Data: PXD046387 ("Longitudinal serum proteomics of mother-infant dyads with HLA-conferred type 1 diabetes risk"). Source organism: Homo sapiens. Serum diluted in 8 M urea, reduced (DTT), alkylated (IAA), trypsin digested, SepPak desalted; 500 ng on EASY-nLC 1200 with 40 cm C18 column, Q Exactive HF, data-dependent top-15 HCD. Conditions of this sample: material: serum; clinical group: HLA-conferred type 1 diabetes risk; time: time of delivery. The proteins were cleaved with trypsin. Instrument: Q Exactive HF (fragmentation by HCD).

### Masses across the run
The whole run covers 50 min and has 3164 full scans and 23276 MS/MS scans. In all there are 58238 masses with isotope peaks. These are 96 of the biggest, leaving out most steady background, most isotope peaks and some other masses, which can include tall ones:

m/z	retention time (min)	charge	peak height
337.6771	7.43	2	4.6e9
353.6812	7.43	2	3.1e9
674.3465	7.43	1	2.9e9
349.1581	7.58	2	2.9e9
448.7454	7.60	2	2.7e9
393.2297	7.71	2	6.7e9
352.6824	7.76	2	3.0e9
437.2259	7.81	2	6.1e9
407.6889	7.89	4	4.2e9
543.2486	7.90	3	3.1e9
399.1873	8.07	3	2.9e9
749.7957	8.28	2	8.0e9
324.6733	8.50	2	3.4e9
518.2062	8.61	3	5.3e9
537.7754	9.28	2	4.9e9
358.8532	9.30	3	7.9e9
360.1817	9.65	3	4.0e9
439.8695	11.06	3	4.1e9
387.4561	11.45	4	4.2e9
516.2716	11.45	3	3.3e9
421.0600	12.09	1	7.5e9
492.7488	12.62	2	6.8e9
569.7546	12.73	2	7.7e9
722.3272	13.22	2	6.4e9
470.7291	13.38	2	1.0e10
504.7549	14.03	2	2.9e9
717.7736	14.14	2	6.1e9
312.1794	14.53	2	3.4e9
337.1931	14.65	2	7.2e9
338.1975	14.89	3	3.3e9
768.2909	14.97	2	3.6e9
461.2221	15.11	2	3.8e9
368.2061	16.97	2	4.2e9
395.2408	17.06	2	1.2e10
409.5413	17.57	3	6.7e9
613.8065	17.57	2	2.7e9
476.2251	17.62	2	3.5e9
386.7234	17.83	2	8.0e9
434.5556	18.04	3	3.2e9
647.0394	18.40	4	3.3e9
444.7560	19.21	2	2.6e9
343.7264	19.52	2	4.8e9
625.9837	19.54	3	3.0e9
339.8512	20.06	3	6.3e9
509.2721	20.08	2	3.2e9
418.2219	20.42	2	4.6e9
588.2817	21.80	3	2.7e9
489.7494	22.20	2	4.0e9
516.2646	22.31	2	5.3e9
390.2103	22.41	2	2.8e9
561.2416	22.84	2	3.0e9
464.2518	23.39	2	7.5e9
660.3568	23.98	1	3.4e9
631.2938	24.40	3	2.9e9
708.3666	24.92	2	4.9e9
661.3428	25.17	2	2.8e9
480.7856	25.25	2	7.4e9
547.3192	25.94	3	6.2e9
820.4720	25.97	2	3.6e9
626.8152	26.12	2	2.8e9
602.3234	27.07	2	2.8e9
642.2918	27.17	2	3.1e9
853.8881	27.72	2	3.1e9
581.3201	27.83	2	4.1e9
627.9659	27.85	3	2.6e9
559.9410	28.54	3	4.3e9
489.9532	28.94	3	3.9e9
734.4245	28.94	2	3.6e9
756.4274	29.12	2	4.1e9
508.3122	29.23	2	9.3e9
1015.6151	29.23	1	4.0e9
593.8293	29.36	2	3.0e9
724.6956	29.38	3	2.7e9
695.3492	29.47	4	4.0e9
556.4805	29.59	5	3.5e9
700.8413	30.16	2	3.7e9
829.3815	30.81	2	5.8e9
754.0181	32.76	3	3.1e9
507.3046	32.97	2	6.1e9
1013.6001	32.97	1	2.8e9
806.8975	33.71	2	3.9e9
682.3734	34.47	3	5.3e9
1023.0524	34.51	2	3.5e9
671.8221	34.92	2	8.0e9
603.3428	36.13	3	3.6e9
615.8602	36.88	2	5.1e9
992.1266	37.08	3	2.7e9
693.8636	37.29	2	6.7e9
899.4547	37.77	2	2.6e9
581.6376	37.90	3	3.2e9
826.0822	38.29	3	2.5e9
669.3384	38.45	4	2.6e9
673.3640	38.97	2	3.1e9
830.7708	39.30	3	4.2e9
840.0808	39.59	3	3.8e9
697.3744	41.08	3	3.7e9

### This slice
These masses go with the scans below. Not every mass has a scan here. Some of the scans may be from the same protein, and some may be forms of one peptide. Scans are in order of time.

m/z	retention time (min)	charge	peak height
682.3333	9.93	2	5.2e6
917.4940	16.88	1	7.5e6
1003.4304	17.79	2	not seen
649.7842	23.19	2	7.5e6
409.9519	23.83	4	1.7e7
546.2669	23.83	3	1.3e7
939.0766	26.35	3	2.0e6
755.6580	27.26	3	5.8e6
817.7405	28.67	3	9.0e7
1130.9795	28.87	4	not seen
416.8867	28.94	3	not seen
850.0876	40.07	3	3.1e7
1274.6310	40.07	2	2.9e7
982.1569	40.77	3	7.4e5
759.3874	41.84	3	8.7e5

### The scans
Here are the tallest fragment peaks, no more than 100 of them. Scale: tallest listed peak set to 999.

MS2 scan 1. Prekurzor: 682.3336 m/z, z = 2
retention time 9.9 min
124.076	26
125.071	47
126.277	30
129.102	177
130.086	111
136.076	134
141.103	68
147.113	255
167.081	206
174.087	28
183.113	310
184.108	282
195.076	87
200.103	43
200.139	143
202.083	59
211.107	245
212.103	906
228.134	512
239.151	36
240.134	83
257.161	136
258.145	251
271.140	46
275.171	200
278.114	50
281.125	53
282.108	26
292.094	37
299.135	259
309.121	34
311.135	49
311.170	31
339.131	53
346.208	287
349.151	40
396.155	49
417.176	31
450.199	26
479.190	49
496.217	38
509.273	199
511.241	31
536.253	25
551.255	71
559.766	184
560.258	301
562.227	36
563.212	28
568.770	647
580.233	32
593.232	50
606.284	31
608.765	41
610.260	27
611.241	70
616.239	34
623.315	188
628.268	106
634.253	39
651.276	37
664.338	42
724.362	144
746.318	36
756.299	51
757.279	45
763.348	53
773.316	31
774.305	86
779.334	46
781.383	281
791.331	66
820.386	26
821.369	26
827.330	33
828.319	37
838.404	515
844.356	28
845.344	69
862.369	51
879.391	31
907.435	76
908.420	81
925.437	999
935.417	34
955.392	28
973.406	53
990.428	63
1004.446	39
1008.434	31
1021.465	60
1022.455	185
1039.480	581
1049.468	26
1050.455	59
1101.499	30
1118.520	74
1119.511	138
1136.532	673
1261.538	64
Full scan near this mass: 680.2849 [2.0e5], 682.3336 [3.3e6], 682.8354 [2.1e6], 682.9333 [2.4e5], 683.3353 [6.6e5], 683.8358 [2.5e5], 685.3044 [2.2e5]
Fragment ions: y1+ +K (147.113) | y2+ +Q (275.171) | y3+ +A (346.208) | y4+ +Y (509.273) | y5+ +N (623.315) | y6+ +T (724.362) | y7+ +G (781.383) | y8+ +G (838.404) | y9+ +S (925.437) | y10+ +N (1039.480) | y11+ +P (1136.532) | y11++ (568.770) | b2+ +IN (228.134) | y1-H2O+ (129.102) | y1-NH3+ (130.086) | y2-H2O+ (257.161) | y2-NH3+ (258.145) | y5-NH3+ (606.284) | y10-H2O+ (1021.465) | y10-NH3+ (1022.455) | y10-H2O++ (511.241) | y11-H2O+ (1118.520) | y11-NH3+ (1119.511) | y11-H2O++ (559.766) | y11-NH3++ (560.258) | b2-NH3+ (211.107) | a2+ (200.139) | int NS-CO (174.087) | int NP-CO (184.108) | int AQ (200.103) | int NS (202.083) | int NP (212.103) | int NY (278.114) | int PNS-H2O (281.125) | int PNS (299.135) | int NYA (349.151) | int TNYA (450.199) | Y immonium (136.076)
First choice: INPNSGGTNYAQK [secure, 99%]

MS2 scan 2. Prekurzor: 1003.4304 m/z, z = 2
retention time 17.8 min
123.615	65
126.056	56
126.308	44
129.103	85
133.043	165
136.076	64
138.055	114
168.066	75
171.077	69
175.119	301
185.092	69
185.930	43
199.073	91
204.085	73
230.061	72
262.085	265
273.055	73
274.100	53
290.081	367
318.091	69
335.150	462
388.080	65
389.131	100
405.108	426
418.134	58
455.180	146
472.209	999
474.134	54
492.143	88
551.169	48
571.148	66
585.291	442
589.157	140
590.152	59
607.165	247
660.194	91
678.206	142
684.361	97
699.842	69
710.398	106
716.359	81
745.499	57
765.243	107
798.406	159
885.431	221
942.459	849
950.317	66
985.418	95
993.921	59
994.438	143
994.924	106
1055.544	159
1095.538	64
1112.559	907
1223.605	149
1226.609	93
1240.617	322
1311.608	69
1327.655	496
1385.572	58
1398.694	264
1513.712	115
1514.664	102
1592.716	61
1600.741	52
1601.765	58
Fragment ions: y1+ +R (175.119) | y2+ +C(cam) (335.150) | y3+ +H (472.209) | y4+ +I (585.291) | y5+ +V (684.361) | y6+ +N (798.406) | y7+ +S (885.431) | y8+ +G (942.459) | y9+ +L (1055.544) | y10+ +G (1112.559) | y11+ +Q (1240.617) | y12+ +S (1327.655) | y13+ +A (1398.694) | y13++ (699.842) | y14+ +D (1513.712) | y15+ +S (1600.741) | b2+ +C(cam)E (290.081) | b3+ +D (405.108) | b4+ +S (492.143) | b5+ +D (607.165) | b6+ +A (678.206) | b7+ +S (765.243) | b9+ +QG (950.317) | y3-NH3+ (455.180) | y10-NH3+ (1095.538) | y11-NH3+ (1223.605) | b4-H2O+ (474.134) | b5-H2O+ (589.157) | b6-H2O+ (660.194) | a1+ (133.043) | a2+ (262.085) | precursor-H2O++ (993.921) | int DSD (318.091) | int DSDA (389.131)
First choice: C(cam)EDSDASQGLGSNVIHC(cam)R at M+1 [secure, 99%]

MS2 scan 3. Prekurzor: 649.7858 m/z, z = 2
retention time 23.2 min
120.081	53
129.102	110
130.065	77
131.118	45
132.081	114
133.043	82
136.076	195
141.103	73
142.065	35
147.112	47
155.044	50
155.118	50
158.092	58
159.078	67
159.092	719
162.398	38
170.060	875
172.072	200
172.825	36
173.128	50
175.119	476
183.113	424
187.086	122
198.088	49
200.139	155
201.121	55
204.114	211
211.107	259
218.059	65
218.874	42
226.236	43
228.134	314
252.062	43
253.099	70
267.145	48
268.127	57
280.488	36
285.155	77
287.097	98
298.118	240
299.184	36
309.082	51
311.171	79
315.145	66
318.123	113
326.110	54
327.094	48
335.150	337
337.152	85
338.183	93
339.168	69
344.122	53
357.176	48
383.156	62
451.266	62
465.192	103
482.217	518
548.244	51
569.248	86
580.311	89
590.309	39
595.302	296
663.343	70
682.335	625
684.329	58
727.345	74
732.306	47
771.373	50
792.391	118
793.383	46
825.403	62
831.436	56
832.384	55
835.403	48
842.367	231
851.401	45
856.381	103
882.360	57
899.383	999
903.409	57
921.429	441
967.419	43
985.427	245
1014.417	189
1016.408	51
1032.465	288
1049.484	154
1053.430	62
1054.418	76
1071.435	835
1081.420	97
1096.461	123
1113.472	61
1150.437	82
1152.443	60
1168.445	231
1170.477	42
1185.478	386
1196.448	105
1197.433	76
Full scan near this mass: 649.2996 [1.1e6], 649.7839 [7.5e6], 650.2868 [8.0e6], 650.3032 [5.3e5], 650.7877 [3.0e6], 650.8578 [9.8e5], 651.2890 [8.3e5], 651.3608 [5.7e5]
Fragment ions: y1+ +R (175.119) | y2+ +C(cam) (335.150) | y3+ +F (482.217) | y4+ +L (595.302) | y5+ +S (682.335) | y6+ +C(cam) (842.367) | y7+ +G (899.383) | y8+ +D (1014.417) | y9+ +G (1071.435) | y10+ +N (1185.478) | b2+ +IN (228.134) | b3+ +G (285.155) | y1-NH3+ (158.092) | y2-NH3+ (318.123) | y3-NH3+ (465.192) | y7-NH3+ (882.360) | y9-H2O+ (1053.430) | y9-NH3+ (1054.418) | y10-NH3+ (1168.445) | b2-NH3+ (211.107) | b3-H2O+ (267.145) | b3-NH3+ (268.127) | b4-NH3+ (383.156) | a2+ (200.139) | int NG (172.072) | int SL-CO (173.128) | int SL-H2O (183.113) | int SL (201.121) | int GC(cam) (218.059) | int NGD (287.097) | int NGDG (344.122) | F immonium (120.081) | C(cam) immonium (133.043)
First choice: INGDGC(cam)SLFC(cam)R [secure, 99%]
Apparently also in the isolation window: WQEEM(ox)ELYR/2 at m/z 650.29, with b2+ (315.145) | y2+ (338.183) | y3+ (451.266) | y4+ (580.311) | y5+ (727.345) | y7+ (985.427)

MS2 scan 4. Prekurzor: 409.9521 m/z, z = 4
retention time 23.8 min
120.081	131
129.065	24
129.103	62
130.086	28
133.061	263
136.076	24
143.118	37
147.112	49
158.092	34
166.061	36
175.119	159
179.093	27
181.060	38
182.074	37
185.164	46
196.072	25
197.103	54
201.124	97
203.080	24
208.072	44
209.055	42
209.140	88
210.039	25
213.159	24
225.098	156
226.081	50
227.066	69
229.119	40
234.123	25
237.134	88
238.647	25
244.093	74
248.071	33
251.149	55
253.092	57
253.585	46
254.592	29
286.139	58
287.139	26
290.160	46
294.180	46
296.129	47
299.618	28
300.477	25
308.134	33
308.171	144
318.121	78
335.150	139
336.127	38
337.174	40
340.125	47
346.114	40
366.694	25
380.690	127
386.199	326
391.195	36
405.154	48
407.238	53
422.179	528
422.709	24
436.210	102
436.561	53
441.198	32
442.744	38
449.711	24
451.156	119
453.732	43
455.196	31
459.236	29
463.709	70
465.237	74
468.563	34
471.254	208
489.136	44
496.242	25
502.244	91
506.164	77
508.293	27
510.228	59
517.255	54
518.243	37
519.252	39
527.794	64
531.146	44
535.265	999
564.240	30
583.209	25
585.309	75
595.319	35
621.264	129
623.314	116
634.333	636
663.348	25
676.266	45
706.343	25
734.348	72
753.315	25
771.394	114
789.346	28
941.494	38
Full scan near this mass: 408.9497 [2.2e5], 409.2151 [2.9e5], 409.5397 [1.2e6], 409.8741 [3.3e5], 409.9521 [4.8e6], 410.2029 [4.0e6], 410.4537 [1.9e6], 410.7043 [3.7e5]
Fragment ions: y1+ +R (175.119) | y2+ +C(cam) (335.150) | y3+ +S (422.179) | y4+ +L (535.265) | y5+ +V (634.333) | y6+ +H (771.394) | y6++ (386.199) | y7++ +L (442.744) | y8+ +G (941.494) | y8++ (471.254) | y9++ +L (527.794) | y10++ +D (585.309) | y12+++ +SH (465.237) | b2+ +DQ (244.093) | b5+ +SHD (583.209) | b7+ +LG (753.315) | y1-NH3+ (158.092) | y2-NH3+ (318.121) | y3-NH3+ (405.154) | y3-NH3++ (203.080) | y4-H2O+ (517.255) | y4-NH3+ (518.243) | b2-H2O+ (226.081) | b2-NH3+ (227.066) | b4-NH3+ (451.156) | int VL-CO (185.164) | int SH-CO (197.103) | int LS (201.124) | int HV-CO (209.140) | int VL (213.159) | int SH (225.098) | int DL (229.119) | int HV (237.134) | int SC(cam) (248.071) | int LH (251.149) | int HD (253.092) | int DLG (286.139) | int GLH (308.171) | int SHD (340.125) | int GLHV (407.238)
First choice: DQSHDLGLHVLSC(cam)R [secure, 99%]

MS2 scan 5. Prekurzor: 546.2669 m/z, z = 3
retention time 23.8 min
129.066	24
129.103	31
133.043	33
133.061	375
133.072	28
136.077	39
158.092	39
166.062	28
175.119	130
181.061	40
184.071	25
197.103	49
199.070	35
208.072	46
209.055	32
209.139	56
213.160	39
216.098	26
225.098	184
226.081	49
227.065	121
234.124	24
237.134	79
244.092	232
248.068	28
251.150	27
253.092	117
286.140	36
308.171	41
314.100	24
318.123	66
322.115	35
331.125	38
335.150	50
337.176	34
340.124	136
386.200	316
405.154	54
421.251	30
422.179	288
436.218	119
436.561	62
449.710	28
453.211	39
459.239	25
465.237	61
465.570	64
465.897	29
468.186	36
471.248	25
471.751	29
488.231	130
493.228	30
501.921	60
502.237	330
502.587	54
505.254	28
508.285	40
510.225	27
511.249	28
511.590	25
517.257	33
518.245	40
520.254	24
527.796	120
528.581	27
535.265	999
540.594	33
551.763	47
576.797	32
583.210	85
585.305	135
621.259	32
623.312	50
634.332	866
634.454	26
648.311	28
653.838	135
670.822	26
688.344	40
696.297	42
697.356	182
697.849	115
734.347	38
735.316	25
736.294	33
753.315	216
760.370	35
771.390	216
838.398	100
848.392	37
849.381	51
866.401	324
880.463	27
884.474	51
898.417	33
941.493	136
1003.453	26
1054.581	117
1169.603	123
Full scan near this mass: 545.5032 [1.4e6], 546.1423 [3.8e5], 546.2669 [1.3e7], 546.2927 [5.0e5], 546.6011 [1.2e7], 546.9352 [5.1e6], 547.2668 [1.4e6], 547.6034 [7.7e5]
The same neutral mass as scan 4, at another charge and at about the same time. Recurring here: scan 4's y5+, y6+, y6++, y8+, y8++, y9++, y10++ and y12+++.
Fragment ions: y1+ +R (175.119) | y2+ +C(cam) (335.150) | y3+ +S (422.179) | y4+ +L (535.265) | y5+ +V (634.332) | y6+ +H (771.390) | y6++ (386.200) | y7+ +L (884.474) | y8+ +G (941.493) | y8++ (471.248) | y9+ +L (1054.581) | y9++ (527.796) | y10+ +D (1169.603) | y10++ (585.305) | y11++ +H (653.838) | y12++ +S (697.356) | y12+++ (465.237) | b2+ +DQ (244.092) | b3+ +S (331.125) | b4+ +H (468.186) | b5+ +D (583.210) | b6+ +L (696.297) | b7+ +G (753.315) | b8+ +L (866.401) | b9+ +H (1003.453) | b9++ (502.237) | b10++ +V (551.763) | y1-NH3+ (158.092) | y2-NH3+ (318.123) | y3-NH3+ (405.154) | y4-H2O+ (517.257) | y4-NH3+ (518.245) | y10-NH3++ (576.797) | y12-H2O++ (688.344) | b2-H2O+ (226.081) | b2-NH3+ (227.065) | b3-NH3+ (314.100) | b7-H2O+ (735.316) | b7-NH3+ (736.294) | b8-H2O+ (848.392) | b8-NH3+ (849.381) | b9-H2O++ (493.228) | a2+ (216.098) | a8+ (838.398) | precursor-NH3+++ (540.594) | int SH-CO (197.103) | int HV-CO (209.139) | int VL (213.160) | int SH (225.098) | int HV (237.134) | int SC(cam) (248.068) | int LH (251.150) | int HD (253.092) | int DLG (286.140) | int GLH (308.171) | int SHD-H2O (322.115) | int SHD (340.124) | int SHDL (453.211) | C(cam) immonium (133.043) | y12+++ 13C (465.570) | y8++ 13C (471.751)
First choice: DQSHDLGLHVLSC(cam)R [secure, 99%]

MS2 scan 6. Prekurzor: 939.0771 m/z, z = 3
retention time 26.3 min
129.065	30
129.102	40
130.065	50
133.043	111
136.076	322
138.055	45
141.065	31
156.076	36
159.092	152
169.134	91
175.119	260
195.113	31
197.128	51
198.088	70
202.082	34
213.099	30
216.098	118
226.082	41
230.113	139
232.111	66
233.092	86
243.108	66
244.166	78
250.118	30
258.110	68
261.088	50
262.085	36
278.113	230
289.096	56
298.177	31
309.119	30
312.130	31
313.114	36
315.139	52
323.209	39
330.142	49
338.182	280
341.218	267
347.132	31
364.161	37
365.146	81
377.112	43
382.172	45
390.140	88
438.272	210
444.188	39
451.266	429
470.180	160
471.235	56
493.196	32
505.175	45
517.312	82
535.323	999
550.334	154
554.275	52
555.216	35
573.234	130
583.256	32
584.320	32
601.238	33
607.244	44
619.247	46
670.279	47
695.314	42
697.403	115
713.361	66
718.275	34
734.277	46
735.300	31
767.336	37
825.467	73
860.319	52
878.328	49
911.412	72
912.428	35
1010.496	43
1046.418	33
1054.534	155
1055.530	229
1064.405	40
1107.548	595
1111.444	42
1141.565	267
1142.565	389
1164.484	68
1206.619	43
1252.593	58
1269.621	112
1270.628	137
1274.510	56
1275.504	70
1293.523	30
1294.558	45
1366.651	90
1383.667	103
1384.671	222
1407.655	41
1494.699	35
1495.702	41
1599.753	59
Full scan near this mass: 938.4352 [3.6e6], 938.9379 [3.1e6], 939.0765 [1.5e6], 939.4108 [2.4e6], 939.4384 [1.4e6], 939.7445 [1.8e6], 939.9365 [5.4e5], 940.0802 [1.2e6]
Fragment ions: y2+ +PK (244.166) | y3+ +P (341.218) | y4+ +P (438.272) | y5+ +P (535.323) | y8+ +TC(cam)D (911.412) | y9+ +V (1010.496) | y10+ +P (1107.548) | y10++ (554.275) | y11+ +V (1206.619) | y12+ +C(cam) (1366.651) | y14+ +GA (1494.699) | b2+ +TQ (230.113) | b3+ +C(cam) (390.140) | b5+ +TQ (619.247) | b6+ +D (734.277) | b8+ +GS (878.328) | b9+ +W (1064.405) | y1-H2O+ (129.102) | y3-H2O+ (323.209) | b5-H2O+ (601.238) | b8-H2O+ (860.319) | int EGA (258.110) | int GAC(cam) (289.096) | int PVT (298.177) | int TC(cam)D (377.112) | int WQE (444.188) | int PVTC(cam)D (573.234) | C(cam) immonium (133.043) | W immonium (159.092) | y14+ 13C (1495.702)
First choice: TQC(cam)TQDGSWQEGAC(cam)VPVTC(cam)DPPPPK [secure, 99%]

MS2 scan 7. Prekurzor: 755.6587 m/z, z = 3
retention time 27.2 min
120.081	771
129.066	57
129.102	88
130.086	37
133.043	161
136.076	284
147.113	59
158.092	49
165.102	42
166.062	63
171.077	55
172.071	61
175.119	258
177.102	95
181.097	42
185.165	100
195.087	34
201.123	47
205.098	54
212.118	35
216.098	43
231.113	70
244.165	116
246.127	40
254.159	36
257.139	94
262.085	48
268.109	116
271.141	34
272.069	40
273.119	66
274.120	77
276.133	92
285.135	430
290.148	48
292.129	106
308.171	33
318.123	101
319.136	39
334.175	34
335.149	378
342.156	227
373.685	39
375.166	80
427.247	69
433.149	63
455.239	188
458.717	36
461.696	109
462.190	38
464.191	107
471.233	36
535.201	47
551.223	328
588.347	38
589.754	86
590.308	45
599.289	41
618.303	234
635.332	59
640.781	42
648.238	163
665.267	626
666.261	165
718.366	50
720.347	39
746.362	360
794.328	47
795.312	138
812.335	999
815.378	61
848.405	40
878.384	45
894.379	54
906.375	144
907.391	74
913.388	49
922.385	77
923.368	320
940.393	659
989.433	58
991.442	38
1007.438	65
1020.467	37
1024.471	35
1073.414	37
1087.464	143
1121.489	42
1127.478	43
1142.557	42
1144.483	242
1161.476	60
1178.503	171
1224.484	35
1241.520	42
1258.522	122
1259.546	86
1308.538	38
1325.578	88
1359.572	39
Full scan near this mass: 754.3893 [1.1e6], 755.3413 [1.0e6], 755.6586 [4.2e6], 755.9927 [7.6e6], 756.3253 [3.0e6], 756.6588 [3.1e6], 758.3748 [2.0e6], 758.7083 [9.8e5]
Fragment ions: y1+ +R (175.119) | y2+ +C(cam) (335.149) | y3+ +E (464.191) | y4+ +S (551.223) | y5+ +N (665.267) | y6+ +F (812.335) | y7+ +Q (940.393) | y8+ +F (1087.464) | y9+ +G (1144.483) | y10+ +N (1258.522) | y11+ +T (1359.572) | b2+ +FH (285.135) | b3+ +G (342.156) | b4+ +L (455.239) | b5+ +Y (618.303) | b6+ +Q (746.362) | b6++ (373.685) | b8+ +C(cam)T (1007.438) | b9+ +N (1121.489) | b10+ +G (1178.503) | b10++ (589.754) | b11+ +F (1325.578) | y1-NH3+ (158.092) | y2-NH3+ (318.123) | y5-NH3+ (648.238) | y6-H2O+ (794.328) | y6-NH3+ (795.312) | y7-H2O+ (922.385) | y7-NH3+ (923.368) | y7-H2O++ (461.696) | y7-NH3++ (462.190) | b8-H2O+ (989.433) | b10-NH3+ (1161.476) | b11-NH3+ (1308.538) | a2+ (257.139) | a4+ (427.247) | a5+ (590.308) | a6+ (718.366) | int NG (172.071) | int GF-CO (177.102) | int HG (195.087) | int GF (205.098) | int TN (216.098) | int C(cam)T (262.085) | int TNG (273.119) | int FQ (276.133) | int YQ (292.129) | int HGL (308.171) | int GLY (334.175) | int C(cam)TNG (433.149) | int HGLY (471.233) | F immonium (120.081) | C(cam) immonium (133.043) | Y immonium (136.076)
First choice: FHGLYQC(cam)TNGFQFNSEC(cam)R [secure, 99%]

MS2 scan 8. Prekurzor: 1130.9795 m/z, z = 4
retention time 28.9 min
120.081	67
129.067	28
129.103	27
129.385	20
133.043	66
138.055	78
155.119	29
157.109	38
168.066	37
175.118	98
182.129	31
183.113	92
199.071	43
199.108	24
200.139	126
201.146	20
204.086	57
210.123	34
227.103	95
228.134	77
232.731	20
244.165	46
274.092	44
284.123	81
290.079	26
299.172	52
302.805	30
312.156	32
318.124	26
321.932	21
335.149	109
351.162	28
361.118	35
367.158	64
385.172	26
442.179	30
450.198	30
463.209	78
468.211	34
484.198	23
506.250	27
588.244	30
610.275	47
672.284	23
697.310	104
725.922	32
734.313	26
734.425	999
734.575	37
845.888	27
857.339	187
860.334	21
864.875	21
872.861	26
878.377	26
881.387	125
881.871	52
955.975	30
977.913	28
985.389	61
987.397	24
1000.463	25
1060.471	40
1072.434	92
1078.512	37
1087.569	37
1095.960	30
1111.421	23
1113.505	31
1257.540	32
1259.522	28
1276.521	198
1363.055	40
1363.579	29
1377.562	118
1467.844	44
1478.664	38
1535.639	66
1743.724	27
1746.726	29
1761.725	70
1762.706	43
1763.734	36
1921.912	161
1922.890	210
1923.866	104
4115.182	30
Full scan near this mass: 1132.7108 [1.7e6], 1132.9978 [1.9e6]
Fragment ions: y1+ +R (175.118) | y2+ +C(cam) (335.149) | y3+ +Q (463.209) | y4+ +F (610.275) | y5+ +S (697.310) | y6+ +C(cam) (857.339) | y7+ +Q (985.389) | y8+ +S (1072.434) | y10+ +FG (1276.521) | y11+ +T (1377.562) | y13+ +GT (1535.639) | y15+ +PE (1761.725) | b2+ +QV (228.134) | b3+ +A (299.172) | b5+ +C(cam)E (588.244) | y1-H2O+ (157.109) | y2-NH3+ (318.124) | y7-H2O++ (484.198) | y15-H2O+ (1743.724) | y15-NH3++ (872.861) | b2-H2O+ (210.123) | b4-NH3+ (442.179) | a2+ (200.139) | int PEG (284.123) | int PVD (312.156) | int AC(cam)E (361.118) | int PEGT (385.172) | F immonium (120.081) | C(cam) immonium (133.043)
First choice: QVAC(cam)EPVDC(cam)SIPDHHQVYAASFSC(cam)PEGTTFGSQC(cam)SFQC(cam)R at M+1 [probable, 90%]

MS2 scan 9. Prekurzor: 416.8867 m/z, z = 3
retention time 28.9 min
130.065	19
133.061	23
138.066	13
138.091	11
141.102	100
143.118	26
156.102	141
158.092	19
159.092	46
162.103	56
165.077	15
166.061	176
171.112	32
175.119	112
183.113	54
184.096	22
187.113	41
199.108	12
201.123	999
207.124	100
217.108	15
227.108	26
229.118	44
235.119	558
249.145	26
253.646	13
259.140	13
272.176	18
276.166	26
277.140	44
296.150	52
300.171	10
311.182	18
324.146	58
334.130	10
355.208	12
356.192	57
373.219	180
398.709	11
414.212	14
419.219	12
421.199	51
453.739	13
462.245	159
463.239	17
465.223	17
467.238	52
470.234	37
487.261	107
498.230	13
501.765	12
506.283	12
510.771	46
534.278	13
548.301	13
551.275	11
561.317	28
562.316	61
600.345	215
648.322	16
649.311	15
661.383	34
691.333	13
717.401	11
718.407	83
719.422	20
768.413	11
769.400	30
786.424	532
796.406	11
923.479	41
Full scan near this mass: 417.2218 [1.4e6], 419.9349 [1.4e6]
Fragment ions: y1+ +R (175.119) | y2+ +T (276.166) | y3+ +P (373.219) | y3++ (187.113) | y4+ +N (487.261) | y5+ +L (600.345) | y6+ +W (786.424) | y7+ +H (923.479) | y7++ (462.245) | y8++ +P (510.771) | b2+ +DI (229.118) | b5+ +PHW (649.311) | y1-NH3+ (158.092) | y2-NH3+ (259.140) | y3-H2O+ (355.208) | y3-NH3+ (356.192) | y4-NH3+ (470.234) | y6-H2O+ (768.413) | y6-NH3+ (769.400) | y8-H2O++ (501.765) | a2+ (201.123) | int PT-CO (171.112) | int PT (199.108) | int PH-CO (207.124) | int PH (235.119) | int WL-CO (272.176) | int HW-CO (296.150) | int WL (300.171) | int HW (324.146) | int WLN (414.212) | int PHW (421.199) | int IPHW (534.278) | int HWLN (551.275) | int PHWLN (648.322) | W immonium (159.092)
First choice: DIPHWLNPTR [secure, 99%]

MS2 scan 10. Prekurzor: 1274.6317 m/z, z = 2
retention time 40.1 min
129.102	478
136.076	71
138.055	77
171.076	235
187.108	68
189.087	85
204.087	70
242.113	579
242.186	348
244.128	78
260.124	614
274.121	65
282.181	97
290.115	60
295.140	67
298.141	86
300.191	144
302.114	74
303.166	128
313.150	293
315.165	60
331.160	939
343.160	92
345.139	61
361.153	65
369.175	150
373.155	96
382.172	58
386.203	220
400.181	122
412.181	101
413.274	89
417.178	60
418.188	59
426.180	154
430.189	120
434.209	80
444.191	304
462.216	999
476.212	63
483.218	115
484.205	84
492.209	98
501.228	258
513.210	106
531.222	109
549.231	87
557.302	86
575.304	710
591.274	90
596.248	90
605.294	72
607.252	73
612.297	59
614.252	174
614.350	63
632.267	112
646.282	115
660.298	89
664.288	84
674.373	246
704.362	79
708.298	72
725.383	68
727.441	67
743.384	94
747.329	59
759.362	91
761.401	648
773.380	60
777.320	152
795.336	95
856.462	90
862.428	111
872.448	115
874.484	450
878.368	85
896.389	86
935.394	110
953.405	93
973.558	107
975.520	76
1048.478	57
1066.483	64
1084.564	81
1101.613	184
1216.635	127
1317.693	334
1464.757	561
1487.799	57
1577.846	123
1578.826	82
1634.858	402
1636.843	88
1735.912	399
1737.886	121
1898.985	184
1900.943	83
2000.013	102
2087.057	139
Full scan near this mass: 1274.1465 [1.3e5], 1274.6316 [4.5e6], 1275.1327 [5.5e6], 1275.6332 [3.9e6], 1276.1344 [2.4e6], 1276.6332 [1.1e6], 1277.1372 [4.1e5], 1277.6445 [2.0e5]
Fragment ions: y4+ (462.216) | y5+ +L (575.304) | y6+ +V (674.373) | y7+ +S (761.401) | y8+ +L (874.484) | y9+ +V (973.558) | y10+ +Q (1101.613) | y11+ +D (1216.635) | y12+ +T (1317.693) | y13+ +F (1464.757) | y14+ +I (1577.846) | y15+ +G (1634.858) | y16+ +T (1735.912) | y17+ +Y (1898.985) | y18+ +T (2000.013) | b2+ +ST (189.087) | b3+ +A (260.124) | b4+ +A (331.160) | b6+ +MS (549.231) | b20+ (2087.057) | y5-H2O+ (557.302) | y7-H2O+ (743.384) | y8-H2O+ (856.462) | b2-H2O+ (171.076) | b3-H2O+ (242.113) | b4-H2O+ (313.150) | b5-H2O+ (444.191) | b6-H2O+ (531.222) | b7-H2O+ (632.267) | b8-H2O+ (795.336) | b9-H2O+ (896.389) | b10-H2O+ (953.405) | b11-H2O+ (1066.483) | a4+ (303.166) | int SV (187.108) | int LK (242.186) | int TAA (244.128) | int AAM (274.121) | int VLS-H2O (282.181) | int AMS (290.115) | int VLS (300.191) | int KGE (315.165) | int DQV (343.160) | int TDQ (345.139) | int AAMS (361.153) | int LSVL (413.274) | int FTDQ (492.209) | Y immonium (136.076)
First choice: STAAMSTYTGIFTDQVLSVLKGEE [secure, 99%]

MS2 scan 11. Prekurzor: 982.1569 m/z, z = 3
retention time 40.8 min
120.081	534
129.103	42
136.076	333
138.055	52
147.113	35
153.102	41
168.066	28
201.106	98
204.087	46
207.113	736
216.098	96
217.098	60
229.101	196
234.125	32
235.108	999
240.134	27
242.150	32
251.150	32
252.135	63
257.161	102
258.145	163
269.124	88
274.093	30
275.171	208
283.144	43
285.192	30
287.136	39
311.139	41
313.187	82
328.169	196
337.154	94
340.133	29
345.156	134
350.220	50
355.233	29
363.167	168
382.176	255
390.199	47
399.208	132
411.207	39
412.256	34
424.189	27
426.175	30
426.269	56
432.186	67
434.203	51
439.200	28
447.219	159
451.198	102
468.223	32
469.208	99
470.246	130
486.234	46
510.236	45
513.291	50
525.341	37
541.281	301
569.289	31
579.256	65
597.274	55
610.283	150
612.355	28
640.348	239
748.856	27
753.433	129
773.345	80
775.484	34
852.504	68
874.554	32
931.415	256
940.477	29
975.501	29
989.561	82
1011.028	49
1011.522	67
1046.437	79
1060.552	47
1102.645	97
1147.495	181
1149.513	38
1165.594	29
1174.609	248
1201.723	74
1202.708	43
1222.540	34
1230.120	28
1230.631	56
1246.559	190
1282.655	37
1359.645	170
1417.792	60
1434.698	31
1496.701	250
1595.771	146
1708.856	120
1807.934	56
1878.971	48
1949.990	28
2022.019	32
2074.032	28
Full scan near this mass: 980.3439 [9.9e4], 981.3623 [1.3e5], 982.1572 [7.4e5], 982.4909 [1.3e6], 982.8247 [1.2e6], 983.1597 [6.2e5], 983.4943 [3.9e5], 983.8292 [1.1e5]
Fragment ions: y1+ +K (147.113) | y2+ +Q (275.171) | y3+ +D (390.199) | y4+ +G (447.219) | y5+ +Y (610.283) | y6+ +Y (773.345) | y8+ +GT (931.415) | y9+ +D (1046.437) | y10+ +T (1147.495) | y11+ +V (1246.559) | y12+ +L (1359.645) | y13+ +H (1496.701) | y13++ (748.856) | y14+ +V (1595.771) | y15+ +I (1708.856) | y16+ +V (1807.934) | y17+ +A (1878.971) | y18+ +A (1949.990) | y18++ (975.501) | y19++ +A (1011.028) | y20++ +V (1060.552) | y22++ +PM (1174.609) | b2+ +AY (235.108) | b3+ +F (382.176) | b4+ +S (469.208) | b5+ +Q (597.274) | y1-H2O+ (129.103) | y2-H2O+ (257.161) | y2-NH3+ (258.145) | y22-H2O++ (1165.594) | y23-NH3++ (1230.120) | b2-H2O+ (217.098) | b4-H2O+ (451.198) | b5-H2O+ (579.256) | a2+ (207.113) | int PM-CO (201.106) | int SQ (216.098) | int PM (229.101) | int VAA (242.150) | int HL (251.150) | int YF-CO (283.144) | int YF (311.139) | int VAAA (313.187) | int PMV (328.169) | int FSQ-H2O (345.156) | int IVH (350.220) | int AAVI (355.233) | int FSQ (363.167) | int PMVA (399.208) | int PMVAA (470.246) | int PMVAAA (541.281) | F immonium (120.081) | Y immonium (136.076) | y19++ 13C (1011.522) | y23-NH3++ 13C (1230.631)
First choice: AYFSQPMVAAAVIVHLVTDGTYYGDQK [secure, 99%]

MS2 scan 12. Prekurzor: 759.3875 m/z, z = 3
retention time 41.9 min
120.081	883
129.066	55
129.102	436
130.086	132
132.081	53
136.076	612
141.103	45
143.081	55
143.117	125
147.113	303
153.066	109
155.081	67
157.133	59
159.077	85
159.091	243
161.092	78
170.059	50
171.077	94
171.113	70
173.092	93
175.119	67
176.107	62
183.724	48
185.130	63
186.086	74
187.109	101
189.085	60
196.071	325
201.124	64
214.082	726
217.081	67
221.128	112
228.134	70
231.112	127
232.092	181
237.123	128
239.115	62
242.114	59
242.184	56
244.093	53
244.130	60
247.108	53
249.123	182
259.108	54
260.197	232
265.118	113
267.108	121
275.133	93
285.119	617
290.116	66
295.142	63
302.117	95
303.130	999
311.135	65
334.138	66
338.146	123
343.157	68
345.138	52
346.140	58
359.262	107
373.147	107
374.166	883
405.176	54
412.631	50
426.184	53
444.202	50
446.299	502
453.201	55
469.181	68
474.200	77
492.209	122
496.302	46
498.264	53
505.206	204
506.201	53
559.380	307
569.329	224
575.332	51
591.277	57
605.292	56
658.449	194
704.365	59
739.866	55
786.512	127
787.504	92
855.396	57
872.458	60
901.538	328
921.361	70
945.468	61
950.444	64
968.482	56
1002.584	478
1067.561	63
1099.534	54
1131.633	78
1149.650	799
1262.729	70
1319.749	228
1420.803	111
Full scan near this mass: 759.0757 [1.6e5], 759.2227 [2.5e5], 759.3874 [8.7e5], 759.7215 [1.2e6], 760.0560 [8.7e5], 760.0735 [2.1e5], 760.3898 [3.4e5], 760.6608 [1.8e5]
Fragment ions: y1+ +K (147.113) | y2+ +L (260.197) | y3+ +V (359.262) | y4+ +S (446.299) | y5+ +L (559.380) | y6+ +V (658.449) | y7+ +Q (786.512) | y8+ +D (901.538) | y9+ +T (1002.584) | y10+ +F (1149.650) | y10++ (575.332) | y11+ +I (1262.729) | y12+ +G (1319.749) | y13+ +T (1420.803) | b2+ +(carb)-ST (232.092) | b3+ +A (303.130) | b4+ +A (374.166) | b5+ +M (505.206) | y1-H2O+ (129.102) | y1-NH3+ (130.086) | y2-H2O+ (242.184) | y10-H2O+ (1131.633) | b2-H2O+ (214.082) | b3-H2O+ (285.119) | a3+ (275.133) | int AA (143.081) | int GI-CO (143.117) | int TA-H2O (155.081) | int TG (159.077) | int ST-CO (161.092) | int ST-H2O (171.077) | int GI (171.113) | int TA (173.092) | int SV (187.109) | int ST (189.085) | int LS (201.124) | int TD (217.081) | int FT-CO (221.128) | int QV (228.134) | int FT-H2O (231.112) | int TY-CO (237.123) | int DQ (244.093) | int TAA (244.130) | int TY-H2O (247.108) | int FT (249.123) | int TY (265.118) | int AMS (290.116) | int TDQ (345.138) | int STYT (453.201) | int FTDQ (492.209) | F immonium (120.081) | Y immonium (136.076)
First choice: (carb)-STAAMSTYTGIFTDQVLSVLK [probable, 90%]

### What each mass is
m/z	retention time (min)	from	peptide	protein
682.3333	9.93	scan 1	INPNSGGTNYAQK	IGHV1-2
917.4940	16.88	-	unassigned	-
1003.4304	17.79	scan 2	C(cam)EDSDASQGLGSNVIHC(cam)R at M+1	PAPPA
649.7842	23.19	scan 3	INGDGC(cam)SLFC(cam)R	PAPPA
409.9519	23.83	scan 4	DQSHDLGLHVLSC(cam)R	PAPPA
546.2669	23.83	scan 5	DQSHDLGLHVLSC(cam)R	PAPPA
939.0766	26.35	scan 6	TQC(cam)TQDGSWQEGAC(cam)VPVTC(cam)DPPPPK	PAPPA
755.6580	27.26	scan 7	FHGLYQC(cam)TNGFQFNSEC(cam)R	PAPPA
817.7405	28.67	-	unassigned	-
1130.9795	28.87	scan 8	QVAC(cam)EPVDC(cam)SIPDHHQVYAASFSC(cam)PEGTTFGSQC(cam)SFQC(cam)R at M+1	PAPPA
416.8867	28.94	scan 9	DIPHWLNPTR	PAPPA
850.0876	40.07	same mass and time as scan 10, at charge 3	STAAMSTYTGIFTDQVLSVLKGEE	APOC2
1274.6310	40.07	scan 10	STAAMSTYTGIFTDQVLSVLKGEE	APOC2
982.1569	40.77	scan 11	AYFSQPMVAAAVIVHLVTDGTYYGDQK	PAPPA
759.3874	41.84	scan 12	(carb)-STAAMSTYTGIFTDQVLSVLK	APOC2

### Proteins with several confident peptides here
- Scans 2, 3, 4, 5, 6, 7, 8, 9 and 11: 8 peptides of Pappalysin-1 (PAPPA, Q13219). These scans cover residues 966-976, 1088-1114, 1127-1140, 1277-1315, 1397-1439, 1442-1459 and 1524-1533 of its 1627 residues.
- Scans 10 and 12: 2 peptides of Apolipoprotein C-II (APOC2, P02655). These scans cover residues 78-101 of its 101 residues.